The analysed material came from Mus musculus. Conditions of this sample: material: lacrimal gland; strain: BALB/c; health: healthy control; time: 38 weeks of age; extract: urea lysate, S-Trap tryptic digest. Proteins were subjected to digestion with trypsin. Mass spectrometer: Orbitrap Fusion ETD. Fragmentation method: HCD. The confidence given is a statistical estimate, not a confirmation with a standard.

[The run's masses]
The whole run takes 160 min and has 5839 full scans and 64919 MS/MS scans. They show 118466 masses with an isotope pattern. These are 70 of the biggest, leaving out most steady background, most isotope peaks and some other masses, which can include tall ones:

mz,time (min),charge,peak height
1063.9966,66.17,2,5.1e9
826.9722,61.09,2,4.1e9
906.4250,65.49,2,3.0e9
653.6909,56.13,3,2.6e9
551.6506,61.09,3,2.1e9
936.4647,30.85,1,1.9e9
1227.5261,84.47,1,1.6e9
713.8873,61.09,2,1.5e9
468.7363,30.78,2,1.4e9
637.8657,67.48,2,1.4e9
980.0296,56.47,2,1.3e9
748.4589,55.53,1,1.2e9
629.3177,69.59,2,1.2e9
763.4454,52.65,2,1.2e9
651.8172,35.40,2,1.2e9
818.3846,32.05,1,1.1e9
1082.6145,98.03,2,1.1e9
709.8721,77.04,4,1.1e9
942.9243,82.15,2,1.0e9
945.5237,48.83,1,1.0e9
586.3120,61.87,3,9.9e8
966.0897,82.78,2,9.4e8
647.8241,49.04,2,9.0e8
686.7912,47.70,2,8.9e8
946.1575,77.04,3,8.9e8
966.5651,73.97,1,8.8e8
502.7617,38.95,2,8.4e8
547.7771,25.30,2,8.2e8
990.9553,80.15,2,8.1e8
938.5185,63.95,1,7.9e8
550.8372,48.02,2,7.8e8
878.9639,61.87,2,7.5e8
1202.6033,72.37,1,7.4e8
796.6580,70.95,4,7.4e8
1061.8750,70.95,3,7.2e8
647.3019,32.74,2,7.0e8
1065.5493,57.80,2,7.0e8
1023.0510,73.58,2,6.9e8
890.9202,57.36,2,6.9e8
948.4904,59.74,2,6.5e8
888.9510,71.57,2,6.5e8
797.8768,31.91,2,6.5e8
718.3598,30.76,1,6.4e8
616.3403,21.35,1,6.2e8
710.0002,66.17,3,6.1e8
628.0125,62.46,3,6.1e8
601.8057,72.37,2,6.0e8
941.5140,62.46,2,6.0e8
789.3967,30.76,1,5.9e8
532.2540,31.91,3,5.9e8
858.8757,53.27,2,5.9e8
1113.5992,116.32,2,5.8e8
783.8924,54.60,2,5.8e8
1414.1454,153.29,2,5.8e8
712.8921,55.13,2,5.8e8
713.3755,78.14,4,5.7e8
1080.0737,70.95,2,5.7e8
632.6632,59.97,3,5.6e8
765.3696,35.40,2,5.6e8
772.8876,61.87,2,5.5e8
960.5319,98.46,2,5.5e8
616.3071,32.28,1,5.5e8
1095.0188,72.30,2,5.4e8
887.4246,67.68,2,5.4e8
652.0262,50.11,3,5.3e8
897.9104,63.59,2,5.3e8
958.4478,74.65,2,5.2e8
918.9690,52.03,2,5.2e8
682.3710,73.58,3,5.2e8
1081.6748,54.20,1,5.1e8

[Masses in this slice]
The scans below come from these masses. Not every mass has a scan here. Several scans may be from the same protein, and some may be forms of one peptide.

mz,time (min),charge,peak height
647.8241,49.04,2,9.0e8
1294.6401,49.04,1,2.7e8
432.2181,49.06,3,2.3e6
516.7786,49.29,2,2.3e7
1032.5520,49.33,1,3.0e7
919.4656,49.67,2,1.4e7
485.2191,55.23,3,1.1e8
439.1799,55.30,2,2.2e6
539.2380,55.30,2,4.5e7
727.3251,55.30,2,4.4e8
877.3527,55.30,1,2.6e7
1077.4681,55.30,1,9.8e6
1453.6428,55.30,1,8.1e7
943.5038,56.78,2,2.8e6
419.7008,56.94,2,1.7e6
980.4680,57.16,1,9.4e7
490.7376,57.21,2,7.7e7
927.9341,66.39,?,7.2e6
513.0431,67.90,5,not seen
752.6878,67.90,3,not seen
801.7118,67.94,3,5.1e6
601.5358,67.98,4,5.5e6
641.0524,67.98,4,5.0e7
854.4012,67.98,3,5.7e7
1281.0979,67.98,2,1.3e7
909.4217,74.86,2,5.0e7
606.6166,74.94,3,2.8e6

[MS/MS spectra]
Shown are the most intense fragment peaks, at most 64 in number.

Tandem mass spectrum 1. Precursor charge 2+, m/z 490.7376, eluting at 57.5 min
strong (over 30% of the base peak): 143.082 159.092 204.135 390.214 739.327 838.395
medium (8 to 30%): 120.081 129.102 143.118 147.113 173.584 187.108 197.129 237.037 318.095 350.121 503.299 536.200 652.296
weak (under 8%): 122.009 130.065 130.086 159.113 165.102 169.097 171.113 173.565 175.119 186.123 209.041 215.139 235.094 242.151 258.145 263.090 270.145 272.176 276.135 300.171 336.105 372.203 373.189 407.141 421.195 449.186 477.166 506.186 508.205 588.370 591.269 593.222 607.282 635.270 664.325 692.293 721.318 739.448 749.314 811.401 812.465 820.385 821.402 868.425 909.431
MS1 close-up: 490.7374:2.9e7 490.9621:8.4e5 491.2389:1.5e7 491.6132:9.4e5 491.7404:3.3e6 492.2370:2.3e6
Interpreted peaks:
y1 +K	147.113
y2 +G	204.135
y3 +W	390.214
y4 +L	503.299
y5 +C[+45.9877]	652.296
y6 +S	739.327
y7 +V	838.395
y8 +A	909.431
b2 +AA	143.082
b3 +V	242.151
b6 +SC[+45.9877]L	591.269
y1-H2O	129.102
y1-NH3	130.086
y2-H2O	186.123
y2-NH3	187.108
y3-H2O	372.203
y3-NH3	373.189
y5-NH3	635.270
y6-H2O	721.318
y7-H2O	820.385
internal AV-CO	143.118
internal AV	171.113
internal SC[+45.9877]-CO	209.041
internal C[+45.9877]L-CO	235.094
internal SC[+45.9877]	237.037
internal AVS	258.145
internal C[+45.9877]L	263.090
internal LW-CO	272.176
internal LW	300.171
internal VSC[+45.9877]-H2O	318.095
internal VSC[+45.9877]	336.105
internal SC[+45.9877]L	350.121
internal AVSC[+45.9877]	407.141
internal VSC[+45.9877]L	449.186
internal SC[+45.9877]LW	536.200
immonium W	159.092
Ranked matches: {"AAVSC[+45.9877]LWGK": 0.99}

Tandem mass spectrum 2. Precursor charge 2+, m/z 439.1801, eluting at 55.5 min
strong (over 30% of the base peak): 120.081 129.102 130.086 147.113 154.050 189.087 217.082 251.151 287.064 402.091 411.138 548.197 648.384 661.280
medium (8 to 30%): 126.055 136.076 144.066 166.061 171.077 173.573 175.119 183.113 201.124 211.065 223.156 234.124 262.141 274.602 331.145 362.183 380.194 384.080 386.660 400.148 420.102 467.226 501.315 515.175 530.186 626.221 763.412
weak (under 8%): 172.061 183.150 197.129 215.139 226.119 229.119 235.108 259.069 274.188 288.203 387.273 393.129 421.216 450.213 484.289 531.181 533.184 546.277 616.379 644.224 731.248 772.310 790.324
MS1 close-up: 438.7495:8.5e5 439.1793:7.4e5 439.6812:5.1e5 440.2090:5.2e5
Interpreted peaks:
y1 +K	147.113
y2 +D	262.141
y3 +C[+45.9877]	411.138
y4 +H	548.197
y4 2+	274.602
y5 +L	661.280
y5 2+	331.145
y6 +E	790.324
b2 +SE	217.082
b4 +LH	467.226
b6 +C[+45.9877]D	731.248
y1-H2O	129.102
y1-NH3	130.086
y3-H2O	393.129
y4-H2O	530.186
y6-H2O	772.310
y6-H2O 2+	386.660
a2	189.087
internal LH-CO	223.156
internal LH	251.151
internal HC[+45.9877]-CO	259.069
internal HC[+45.9877]	287.064
internal ELH-H2O	362.183
internal ELH	380.194
internal LHC[+45.9877]	400.148
internal HC[+45.9877]D	402.091
internal LHC[+45.9877]D	515.175
Ranked matches: {"SELHC[+45.9877]DK": 0.99}

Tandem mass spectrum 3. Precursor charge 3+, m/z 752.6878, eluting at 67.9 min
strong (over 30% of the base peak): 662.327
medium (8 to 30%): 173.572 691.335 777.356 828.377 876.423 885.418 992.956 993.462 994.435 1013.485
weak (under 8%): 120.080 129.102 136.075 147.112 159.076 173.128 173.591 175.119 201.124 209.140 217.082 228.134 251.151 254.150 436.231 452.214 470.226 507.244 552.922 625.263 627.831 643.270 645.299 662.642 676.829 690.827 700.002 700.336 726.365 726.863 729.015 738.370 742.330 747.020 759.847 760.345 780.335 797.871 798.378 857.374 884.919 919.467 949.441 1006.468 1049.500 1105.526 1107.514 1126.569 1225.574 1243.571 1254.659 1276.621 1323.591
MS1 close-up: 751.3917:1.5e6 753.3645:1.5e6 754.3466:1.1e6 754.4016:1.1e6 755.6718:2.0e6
Interpreted peaks:
y1 +R	175.119
y3 +NF	436.231
y5 +PE	662.327
y6 +D	777.356
y7 +V	876.423
y8 +H	1013.485
y8 2+	507.244
y9 +L	1126.569
y10 +K	1254.659
y10 2+	627.831
y12 2+ +C[+45.9877]D	759.847
y13 2+ +H	828.377
y14 2+ +L	884.919
y15 2+ +E	949.441
y16 2+ +S	992.956
y17 2+ +L	1049.500
y17 3+	700.002
y18 3+ +S	729.015
b2 +AS	159.076
b7	738.370
b11	1243.571
b12 2+ +H	690.827
b14 2+ +VD	797.871
y5-NH3	645.299
y11-NH3 2+	676.829
b3-H2O	254.150
b5-H2O	470.226
b11-H2O	1225.574
prec-NH3 3+	747.020
internal SL-CO	173.128
internal SL	201.124
internal SE	217.082
internal LH	251.151
immonium F	120.080
b12 2+ isotope	691.335
y17 3+ isotope	700.336
y12 2+ isotope	760.345
b14 2+ isotope	798.378
y14 2+ isotope	885.418
y16 2+ isotope	993.462
Ranked matches: {"ASLSELHC[+45.9877]DKLHVDPENFR": 0.99}

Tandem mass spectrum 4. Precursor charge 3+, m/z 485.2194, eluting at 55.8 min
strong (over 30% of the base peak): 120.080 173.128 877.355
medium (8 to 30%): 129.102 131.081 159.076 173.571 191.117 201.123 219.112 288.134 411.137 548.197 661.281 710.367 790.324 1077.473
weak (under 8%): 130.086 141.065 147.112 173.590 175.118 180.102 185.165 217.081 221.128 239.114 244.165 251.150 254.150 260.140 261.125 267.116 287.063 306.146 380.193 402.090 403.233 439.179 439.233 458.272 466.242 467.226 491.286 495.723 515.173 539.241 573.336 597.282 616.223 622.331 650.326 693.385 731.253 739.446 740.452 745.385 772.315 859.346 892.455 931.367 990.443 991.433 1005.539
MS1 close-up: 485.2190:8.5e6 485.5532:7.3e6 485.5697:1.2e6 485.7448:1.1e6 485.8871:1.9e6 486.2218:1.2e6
Compared with scan 2, the neutral mass is about 576.29 Da heavier. Recurring here: that scan's y1, y3, y4, y5 and y6.
Interpreted peaks:
y1 +K	147.112
y3 +C[+45.9877]D	411.137
y4 +H	548.197
y5 +L	661.281
y6 +E	790.324
y7 +S	877.355
y7 2+	439.179
y8 +L	990.443
y8 2+	495.723
y9 +S	1077.473
y9 2+	539.241
b2 +GT	159.076
b3 +F	306.146
y1-H2O	129.102
y1-NH3	130.086
y6-H2O	772.315
y7-H2O	859.346
b2-H2O	141.065
b3-H2O	288.134
a2	131.081
internal SL-CO	173.128
internal FA-CO	191.117
internal SL	201.123
internal SE	217.081
internal FA	219.112
internal LH	251.150
internal HC[+45.9877]	287.063
internal ELH	380.193
internal HC[+45.9877]D	402.090
internal SELH	467.226
internal LHC[+45.9877]D	515.173
immonium F	120.080
Ranked matches: {"GTFASLSELHC[+45.9877]DK": 0.99}

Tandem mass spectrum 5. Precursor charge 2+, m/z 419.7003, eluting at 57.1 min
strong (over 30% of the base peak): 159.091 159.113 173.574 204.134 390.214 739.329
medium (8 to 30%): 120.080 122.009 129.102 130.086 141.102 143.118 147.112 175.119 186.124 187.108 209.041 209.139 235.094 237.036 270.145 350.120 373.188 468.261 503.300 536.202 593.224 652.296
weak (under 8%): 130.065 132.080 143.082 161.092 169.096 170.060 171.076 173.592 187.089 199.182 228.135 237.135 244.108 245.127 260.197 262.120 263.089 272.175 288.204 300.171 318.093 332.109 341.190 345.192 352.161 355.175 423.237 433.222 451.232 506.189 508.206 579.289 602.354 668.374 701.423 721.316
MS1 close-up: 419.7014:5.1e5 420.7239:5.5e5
Compared with scan 1, the neutral mass is about 142.07 Da lighter. Shared peaks include that scan's y1, y2, y3, y4, y5 and y6.
Interpreted peaks:
y1 +K	147.112
y2 +G	204.134
y3 +W	390.214
y4 +L	503.300
y5 +C[+45.9877]	652.296
y6 +S	739.329
b2 +VS	187.108
y1-H2O	129.102
y1-NH3	130.086
y2-H2O	186.124
y3-NH3	373.188
y6-H2O	721.316
b2-H2O	169.096
b3-H2O	318.093
a2	159.113
internal SC[+45.9877]-CO	209.041
internal C[+45.9877]L-CO	235.094
internal SC[+45.9877]	237.036
internal WG	244.108
internal C[+45.9877]L	263.089
internal LW-CO	272.175
internal LW	300.171
internal SC[+45.9877]L-H2O	332.109
internal SC[+45.9877]L	350.120
internal C[+45.9877]LWG	506.189
internal SC[+45.9877]LW	536.202
immonium W	159.091
Ranked matches: {"VSC[+45.9877]LWGK": 0.99}

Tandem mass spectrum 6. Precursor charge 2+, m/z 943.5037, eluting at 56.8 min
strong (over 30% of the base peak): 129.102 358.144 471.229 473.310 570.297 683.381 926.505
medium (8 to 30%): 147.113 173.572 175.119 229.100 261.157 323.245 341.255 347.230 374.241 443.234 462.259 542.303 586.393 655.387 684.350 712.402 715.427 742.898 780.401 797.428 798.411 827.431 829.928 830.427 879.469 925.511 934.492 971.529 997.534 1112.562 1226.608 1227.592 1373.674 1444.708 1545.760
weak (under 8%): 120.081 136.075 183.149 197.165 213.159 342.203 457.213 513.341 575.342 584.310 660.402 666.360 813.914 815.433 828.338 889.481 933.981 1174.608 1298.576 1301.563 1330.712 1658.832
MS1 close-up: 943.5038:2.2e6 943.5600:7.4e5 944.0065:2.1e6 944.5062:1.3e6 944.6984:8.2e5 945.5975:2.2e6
Interpreted peaks:
y1 +K	147.113
y3 +SL	347.230
y4 +D	462.259
y5 +L	575.342
y6 +H	712.402
y7 +N[+0.9840]	827.431
y9 +GL	997.534
y10 +D	1112.562
y11 +N	1226.608
y12 +F	1373.674
y13 +A	1444.708
y14 +T	1545.760
y15 +I	1658.832
y15 2+	829.928
y16 2+ +V	879.469
b3 +KVI	341.255
b5 +TA	513.341
b8 +FND	889.481
b11 +GLN[+0.9840]	1174.608
b15 2+	813.914
y1-H2O	129.102
b3-H2O	323.245
prec-H2O 2+	934.492
immonium F	120.081
y15 2+ isotope	830.427
Ranked matches: {"KVITAFNDGLN[+0.9840]HLDSLK": 0.99}

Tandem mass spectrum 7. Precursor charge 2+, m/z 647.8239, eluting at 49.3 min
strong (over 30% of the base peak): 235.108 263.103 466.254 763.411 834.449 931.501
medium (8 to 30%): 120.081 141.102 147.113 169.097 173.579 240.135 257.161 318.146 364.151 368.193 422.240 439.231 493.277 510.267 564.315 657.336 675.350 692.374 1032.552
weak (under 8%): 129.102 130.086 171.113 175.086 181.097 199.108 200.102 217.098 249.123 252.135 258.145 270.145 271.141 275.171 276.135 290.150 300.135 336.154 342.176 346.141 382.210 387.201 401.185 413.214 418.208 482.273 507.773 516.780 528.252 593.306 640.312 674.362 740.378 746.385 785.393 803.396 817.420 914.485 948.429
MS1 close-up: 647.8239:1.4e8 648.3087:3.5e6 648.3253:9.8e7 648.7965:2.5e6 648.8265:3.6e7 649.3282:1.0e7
Interpreted peaks:
y1 +K	147.113
y2 +Q	275.171
y3 +F	422.240
y4 +A	493.277
y5 +A	564.315
y6 +Q	692.374
y7 +A	763.411
y7 2+	382.210
y8 +A	834.449
y9 +P	931.501
y9 2+	466.254
y10 +T	1032.552
y10 2+	516.780
b2 +DF	263.103
b3 +T	364.151
y1-H2O	129.102
y1-NH3	130.086
y2-H2O	257.161
y2-NH3	258.145
y6-NH3	675.350
y7-NH3	746.385
y8-NH3	817.420
y10-H2O 2+	507.773
b3-H2O	346.141
a2	235.108
a3	336.154
internal PA-CO	141.102
internal PA	169.097
internal TP-CO	171.113
internal TP-H2O	181.097
internal TP	199.108
internal AQ	200.102
internal PAA	240.135
internal FT	249.123
internal TPA-H2O	252.135
internal TPA	270.145
internal AAQ	271.141
internal FQ	276.135
internal AAF	290.150
internal AAQA	342.176
internal PAAQ	368.193
internal QAAF	418.208
internal PAAQA	439.231
internal PAAQAA	510.267
immonium F	120.081
Ranked matches: {"DFTPAAQAAFQK": 0.99}

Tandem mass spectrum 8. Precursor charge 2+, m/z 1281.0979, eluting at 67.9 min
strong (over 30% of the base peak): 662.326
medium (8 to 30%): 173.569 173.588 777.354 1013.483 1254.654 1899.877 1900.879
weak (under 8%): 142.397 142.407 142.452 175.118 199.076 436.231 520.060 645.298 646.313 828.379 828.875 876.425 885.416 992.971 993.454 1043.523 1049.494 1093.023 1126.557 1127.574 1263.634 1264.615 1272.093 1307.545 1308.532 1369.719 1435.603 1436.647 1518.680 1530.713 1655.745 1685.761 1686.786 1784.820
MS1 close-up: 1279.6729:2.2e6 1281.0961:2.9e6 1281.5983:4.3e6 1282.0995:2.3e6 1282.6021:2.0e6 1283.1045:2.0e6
Relative to scan 3, the neutral mass is about 305.14 Da heavier. Recurring here: scan 3's y6, y7, y8, y9, y10, y13 2+, y16 2+ and y17 2+. Shifted by that mass: that scan's b7 to 1043.523 (b10 here).
Interpreted peaks:
y1 +R	175.118
y3 +NF	436.231
y5 +PE	662.326
y6 +D	777.354
y7 +V	876.425
y8 +H	1013.483
y9 +L	1126.557
y10 +K	1254.654
y12 +C[+45.9877]D	1518.680
y13 +H	1655.745
y13 2+	828.379
y16 2+ +SEL	992.971
y17 2+ +L	1049.494
y18 2+ +S	1093.023
b10	1043.523
b12 +C[+45.9877]D	1307.545
b15 +KLH	1685.761
b16 +V	1784.820
b17 +D	1899.877
y5-NH3	645.298
b7-H2O	646.313
b14-H2O	1530.713
prec-H2O 2+	1272.093
y13 2+ isotope	828.875
b17 isotope	1900.879
Ranked matches: {"GTFASLSELHC[+45.9877]DKLHVDPENFR": 0.99}

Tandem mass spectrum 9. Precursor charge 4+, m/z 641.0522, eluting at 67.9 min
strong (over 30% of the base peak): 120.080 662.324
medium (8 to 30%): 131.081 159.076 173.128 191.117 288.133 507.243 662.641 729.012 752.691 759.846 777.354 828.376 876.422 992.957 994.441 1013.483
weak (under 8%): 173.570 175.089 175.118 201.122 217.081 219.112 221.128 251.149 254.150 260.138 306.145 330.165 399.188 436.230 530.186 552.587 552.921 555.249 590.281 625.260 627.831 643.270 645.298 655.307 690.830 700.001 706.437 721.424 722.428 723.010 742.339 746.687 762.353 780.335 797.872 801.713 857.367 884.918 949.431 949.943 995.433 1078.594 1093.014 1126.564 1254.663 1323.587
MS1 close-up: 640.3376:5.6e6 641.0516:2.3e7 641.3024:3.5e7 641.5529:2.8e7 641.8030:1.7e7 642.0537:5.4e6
The same neutral mass as scan 8, at another charge and at about the same time. Recurring here: that scan's y6, y7, y8, y9, y10, y13 2+, y16 2+ and y18 2+.
Interpreted peaks:
y1 +R	175.118
y3 +NF	436.230
y5 +PE	662.324
y6 +D	777.354
y7 +V	876.422
y8 +H	1013.483
y8 2+	507.243
y9 +L	1126.564
y10 +K	1254.663
y10 2+	627.831
y12 2+ +C[+45.9877]D	759.846
y13 2+ +H	828.376
y13 3+	552.587
y14 2+ +L	884.918
y14 3+	590.281
y15 2+ +E	949.431
y16 2+ +S	992.957
y17 3+ +L	700.001
y18 2+ +S	1093.014
y18 3+	729.012
y19 3+ +A	752.691
y20 3+ +F	801.713
b2 +GT	159.076
b3 +F	306.145
y5-NH3	645.298
b3-H2O	288.133
a2	131.081
internal SL-CO	173.128
internal FA-CO	191.117
internal SL	201.122
internal SE	217.081
internal FA	219.112
internal LH	251.149
internal LSE	330.165
internal HC[+45.9877]DK	530.186
immonium F	120.080
y13 3+ isotope	552.921
Ranked matches: {"GTFASLSELHC[+45.9877]DKLHVDPENFR": 0.99}

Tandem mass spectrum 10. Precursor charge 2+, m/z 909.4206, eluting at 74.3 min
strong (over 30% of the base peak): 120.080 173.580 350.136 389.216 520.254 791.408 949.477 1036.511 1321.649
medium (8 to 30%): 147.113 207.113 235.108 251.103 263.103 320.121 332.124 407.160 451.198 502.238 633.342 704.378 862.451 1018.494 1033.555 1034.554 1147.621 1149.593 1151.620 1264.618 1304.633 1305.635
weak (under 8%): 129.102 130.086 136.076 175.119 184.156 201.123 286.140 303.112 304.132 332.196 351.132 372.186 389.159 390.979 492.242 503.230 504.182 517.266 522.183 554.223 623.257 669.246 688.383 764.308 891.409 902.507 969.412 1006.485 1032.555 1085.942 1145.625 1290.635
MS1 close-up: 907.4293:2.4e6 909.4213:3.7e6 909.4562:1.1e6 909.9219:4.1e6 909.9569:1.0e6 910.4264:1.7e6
Interpreted peaks:
y1 +K	147.113
y3 +NA	332.196
y4 +G	389.216
y5 +M	520.254
y6 +I	633.342
y7 +A	704.378
y8 +S	791.408
y9 +A	862.451
y10 +S	949.477
y11 +S	1036.511
y12 +L	1149.593
y13 +D	1264.618
y14 +G	1321.649
b2 +FD	263.103
b3 +S	350.136
b5 +FG	554.223
b6 +D	669.246
y1-H2O	129.102
y1-NH3	130.086
y2-NH3	201.123
y4-NH3	372.186
y5-NH3	503.230
y11-H2O	1018.494
y14-NH3	1304.633
b3-H2O	332.124
a2	235.108
internal GDL	286.140
internal MGN	303.112
internal DSFG	407.160
immonium F	120.080
y14-NH3 isotope	1305.635
Ranked matches: {"FDSFGDLSSASAIMGNAK": 0.99}

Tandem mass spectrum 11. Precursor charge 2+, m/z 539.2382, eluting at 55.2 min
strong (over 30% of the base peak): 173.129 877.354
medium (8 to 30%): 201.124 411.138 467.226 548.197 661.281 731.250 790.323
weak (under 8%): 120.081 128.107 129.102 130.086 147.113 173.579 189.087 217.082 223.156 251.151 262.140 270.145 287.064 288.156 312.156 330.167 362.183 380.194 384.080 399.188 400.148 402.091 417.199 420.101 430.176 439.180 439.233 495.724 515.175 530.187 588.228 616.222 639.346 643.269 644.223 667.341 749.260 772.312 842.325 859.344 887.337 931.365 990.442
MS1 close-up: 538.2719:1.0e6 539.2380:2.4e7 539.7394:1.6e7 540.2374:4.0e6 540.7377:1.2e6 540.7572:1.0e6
Against scan 2, this peptide measures about 200.12 Da heavier. The two peak together, so the shorter may have broken off the longer in the ion source. The peaks in common include scan 2's y1, y2, y3, y4, y5 and y6. Shifted by that mass: that scan's b2 to 417.199 (b4 here), b4 to 667.341 (b6 here), b6 to 931.365 (b8 here).
Interpreted peaks:
y1 +K	147.113
y2 +D	262.140
y3 +C[+45.9877]	411.138
y4 +H	548.197
y5 +L	661.281
y6 +E	790.323
y7 +S	877.354
y7 2+	439.180
y8 +L	990.442
y8 2+	495.724
b2 +SL	201.124
b3 +S	288.156
b4 +E	417.199
b6 +LH	667.341
b8 +C[+45.9877]D	931.365
y1-H2O	129.102
y1-NH3	130.086
y4-H2O	530.187
y5-H2O	643.269
y6-H2O	772.312
y7-H2O	859.344
y7-H2O 2+	430.176
b3-H2O	270.145
b4-H2O	399.188
a2	173.129
a6	639.346
internal SE-CO	189.087
internal SE	217.082
internal LH-CO	223.156
internal LH	251.151
internal HC[+45.9877]	287.064
internal LSE-H2O	312.156
internal LSE	330.167
internal ELH-H2O	362.183
internal ELH	380.194
internal LHC[+45.9877]	400.148
internal HC[+45.9877]D	402.091
internal SELH	467.226
internal LHC[+45.9877]D	515.175
Ranked matches: {"SLSELHC[+45.9877]DK": 0.99}

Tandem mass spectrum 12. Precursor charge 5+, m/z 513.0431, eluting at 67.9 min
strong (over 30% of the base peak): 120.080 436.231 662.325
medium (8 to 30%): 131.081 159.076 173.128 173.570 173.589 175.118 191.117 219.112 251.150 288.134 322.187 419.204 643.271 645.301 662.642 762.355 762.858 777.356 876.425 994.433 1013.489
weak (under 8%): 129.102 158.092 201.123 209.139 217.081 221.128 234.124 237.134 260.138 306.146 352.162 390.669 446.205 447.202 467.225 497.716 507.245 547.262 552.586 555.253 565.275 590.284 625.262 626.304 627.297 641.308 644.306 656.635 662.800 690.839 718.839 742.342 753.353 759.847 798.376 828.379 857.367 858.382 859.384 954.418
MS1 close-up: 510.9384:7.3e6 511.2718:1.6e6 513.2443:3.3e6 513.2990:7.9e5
The same neutral mass as scan 9, in a different charge state and at about the same time. Shared peaks include scan 9's y6, y7, y8, y8 2+, y12 2+, y13 2+, y13 3+ and y14 3+.
Interpreted peaks:
y1 +R	175.118
y2 +F	322.187
y3 +N	436.231
y4 +E	565.275
y5 +P	662.325
y6 +D	777.356
y7 +V	876.425
y8 +H	1013.489
y8 2+	507.245
y12 2+	759.847
y13 2+ +H	828.379
y13 3+	552.586
y14 3+ +L	590.284
b2 +GT	159.076
b3 +F	306.146
y1-NH3	158.092
y3-NH3	419.204
y4-H2O	547.262
y5-H2O	644.306
y5-NH3	645.301
y7-NH3	859.384
b3-H2O	288.134
b5-H2O	446.205
a2	131.081
internal SL-CO	173.128
internal FA-CO	191.117
internal SL	201.123
internal HV-CO	209.139
internal SE	217.081
internal FA	219.112
internal HV	237.134
internal LH	251.150
internal HVD	352.162
internal SELH	467.225
immonium F	120.080
Ranked matches: {"GTFASLSELHC[+45.9877]DKLHVDPENFR": 0.99}

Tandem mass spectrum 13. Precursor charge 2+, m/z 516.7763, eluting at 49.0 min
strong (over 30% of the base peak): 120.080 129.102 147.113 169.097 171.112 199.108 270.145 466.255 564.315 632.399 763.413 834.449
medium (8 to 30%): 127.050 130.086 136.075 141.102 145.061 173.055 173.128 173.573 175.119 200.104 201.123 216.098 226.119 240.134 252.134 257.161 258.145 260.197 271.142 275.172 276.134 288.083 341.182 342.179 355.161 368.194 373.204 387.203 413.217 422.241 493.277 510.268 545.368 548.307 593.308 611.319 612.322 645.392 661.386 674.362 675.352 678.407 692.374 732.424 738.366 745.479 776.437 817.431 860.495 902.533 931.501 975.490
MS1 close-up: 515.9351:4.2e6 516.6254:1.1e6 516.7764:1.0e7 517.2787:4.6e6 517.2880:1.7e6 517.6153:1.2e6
Compared with scan 7, this peptide measures about 262.10 Da lighter. Recurring here: that scan's y3, y4, y5, y6, y7, y8, y9 and y9 2+.
Interpreted peaks:
y1 +K	147.113
y2 +Q	275.172
y3 +F	422.241
y4 +A	493.277
y5 +A	564.315
y6 +Q	692.374
y7 +A	763.413
y8 +A	834.449
y9 +P	931.501
y9 2+	466.255
b2 +TP	199.108
b3 +A	270.145
b4 +A	341.182
b7 +QAA	611.319
y1-H2O	129.102
y1-NH3	130.086
y2-H2O	257.161
y2-NH3	258.145
y6-NH3	675.352
b3-H2O	252.134
b7-H2O	593.308
a2	171.112
internal PA-CO	141.102
internal PA	169.097
internal AQ	200.104
internal PAA	240.134
internal AAQ	271.142
internal FQ	276.134
internal AAQA	342.179
internal PAAQ	368.194
internal PAAQAA	510.268
immonium F	120.080
Ranked matches: {"TPAAQAAFQK": 0.99}

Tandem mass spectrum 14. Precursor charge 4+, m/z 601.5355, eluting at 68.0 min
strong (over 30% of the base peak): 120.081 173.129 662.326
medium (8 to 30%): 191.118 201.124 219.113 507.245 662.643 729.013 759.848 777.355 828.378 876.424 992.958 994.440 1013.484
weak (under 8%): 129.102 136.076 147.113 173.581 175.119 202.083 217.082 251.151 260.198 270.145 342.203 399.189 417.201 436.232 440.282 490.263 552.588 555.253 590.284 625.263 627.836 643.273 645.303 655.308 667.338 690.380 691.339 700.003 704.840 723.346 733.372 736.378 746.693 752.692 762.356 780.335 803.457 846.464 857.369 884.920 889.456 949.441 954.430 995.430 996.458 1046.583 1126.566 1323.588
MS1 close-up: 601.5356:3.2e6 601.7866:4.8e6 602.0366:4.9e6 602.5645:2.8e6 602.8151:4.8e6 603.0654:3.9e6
Compared with scan 3, this peptide measures about 147.07 Da heavier. Recurring here: that scan's y10 2+, y12 2+, y13 2+, y14 2+, y15 2+, y16 2+, y17 3+ and y18 3+.
Interpreted peaks:
y1 +R	175.119
y3 +NF	436.232
y5 +PE	662.326
y6 +D	777.355
y7 +V	876.424
y8 +H	1013.484
y8 2+	507.245
y9 +L	1126.566
y10 2+ +K	627.836
y12 2+ +C[+45.9877]D	759.848
y13 2+ +H	828.378
y13 3+	552.588
y14 2+ +L	884.920
y14 3+	590.284
y15 2+ +E	949.441
y16 2+ +S	992.958
y17 3+ +L	700.003
y18 3+ +S	729.013
y19 3+ +A	752.692
b2 +FA	219.113
y5-NH3	645.303
y8-NH3	996.458
a2	191.118
internal SL-CO	173.129
internal SL	201.124
internal SE	217.082
internal LH	251.151
internal SLSE	417.201
immonium F	120.081
Ranked matches: {"FASLSELHC[+45.9877]DKLHVDPENFR": 0.99}

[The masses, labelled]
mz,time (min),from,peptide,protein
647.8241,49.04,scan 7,DFTPAAQAAFQK,Hbb-b1 (or a close relative)
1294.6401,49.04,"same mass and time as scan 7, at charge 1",DFTPAAQAAFQK,Hbb-b1 (or a close relative)
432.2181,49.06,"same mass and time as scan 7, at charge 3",DFTPAAQAAFQK,Hbb-b1 (or a close relative)
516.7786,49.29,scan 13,TPAAQAAFQK,Hbb-b1 (or a close relative)
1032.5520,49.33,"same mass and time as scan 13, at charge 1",TPAAQAAFQK,Hbb-b1 (or a close relative)
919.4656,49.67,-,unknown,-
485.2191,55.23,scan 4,GTFASLSELHC[+45.9877]DK,Hbb-b1 (or a close relative)
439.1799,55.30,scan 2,SELHC[+45.9877]DK,Hbb-b1 (or a close relative)
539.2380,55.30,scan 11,SLSELHC[+45.9877]DK,Hbb-b1 (or a close relative)
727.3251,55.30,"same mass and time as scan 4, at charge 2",GTFASLSELHC[+45.9877]DK,Hbb-b1 (or a close relative)
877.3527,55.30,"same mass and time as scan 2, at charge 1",SELHC[+45.9877]DK,Hbb-b1 (or a close relative)
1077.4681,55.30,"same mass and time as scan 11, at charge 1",SLSELHC[+45.9877]DK,Hbb-b1 (or a close relative)
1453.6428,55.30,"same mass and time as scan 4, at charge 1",GTFASLSELHC[+45.9877]DK,Hbb-b1 (or a close relative)
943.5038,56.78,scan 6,KVITAFNDGLN[+0.9840]HLDSLK,Hbb-b1 (or a close relative)
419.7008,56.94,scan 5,VSC[+45.9877]LWGK,Hbb-b1 (or a close relative)
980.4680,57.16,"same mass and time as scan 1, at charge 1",AAVSC[+45.9877]LWGK,Hbb-b1 (or a close relative)
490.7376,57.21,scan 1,AAVSC[+45.9877]LWGK,Hbb-b1 (or a close relative)
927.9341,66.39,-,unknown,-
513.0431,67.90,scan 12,GTFASLSELHC[+45.9877]DKLHVDPENFR,Hbb-b1 (or a close relative)
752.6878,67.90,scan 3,ASLSELHC[+45.9877]DKLHVDPENFR,Hbb-b1 (or a close relative)
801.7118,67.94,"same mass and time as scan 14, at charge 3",FASLSELHC[+45.9877]DKLHVDPENFR,Hbb-b1 (or a close relative)
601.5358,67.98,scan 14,FASLSELHC[+45.9877]DKLHVDPENFR,Hbb-b1 (or a close relative)
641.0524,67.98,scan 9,GTFASLSELHC[+45.9877]DKLHVDPENFR,Hbb-b1 (or a close relative)
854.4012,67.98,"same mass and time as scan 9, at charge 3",GTFASLSELHC[+45.9877]DKLHVDPENFR,Hbb-b1 (or a close relative)
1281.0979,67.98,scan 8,GTFASLSELHC[+45.9877]DKLHVDPENFR,Hbb-b1 (or a close relative)
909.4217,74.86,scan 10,FDSFGDLSSASAIMGNAK,Hbb-b1 (or a close relative)
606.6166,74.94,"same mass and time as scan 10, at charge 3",FDSFGDLSSASAIMGNAK,Hbb-b1 (or a close relative)

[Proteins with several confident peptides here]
- Scans 1, 2, 3, 4, 5, 6, 7, 8, 9, 10, 11, 12, 13 and 14: 12 peptides of Hemoglobin subunit beta-1 (Hbb-b1, P02088). These scans cover residues 10-18, 43-60, 67-105 and 122-133 of its 147 residues. 8 of the peptides could also come from a close relative.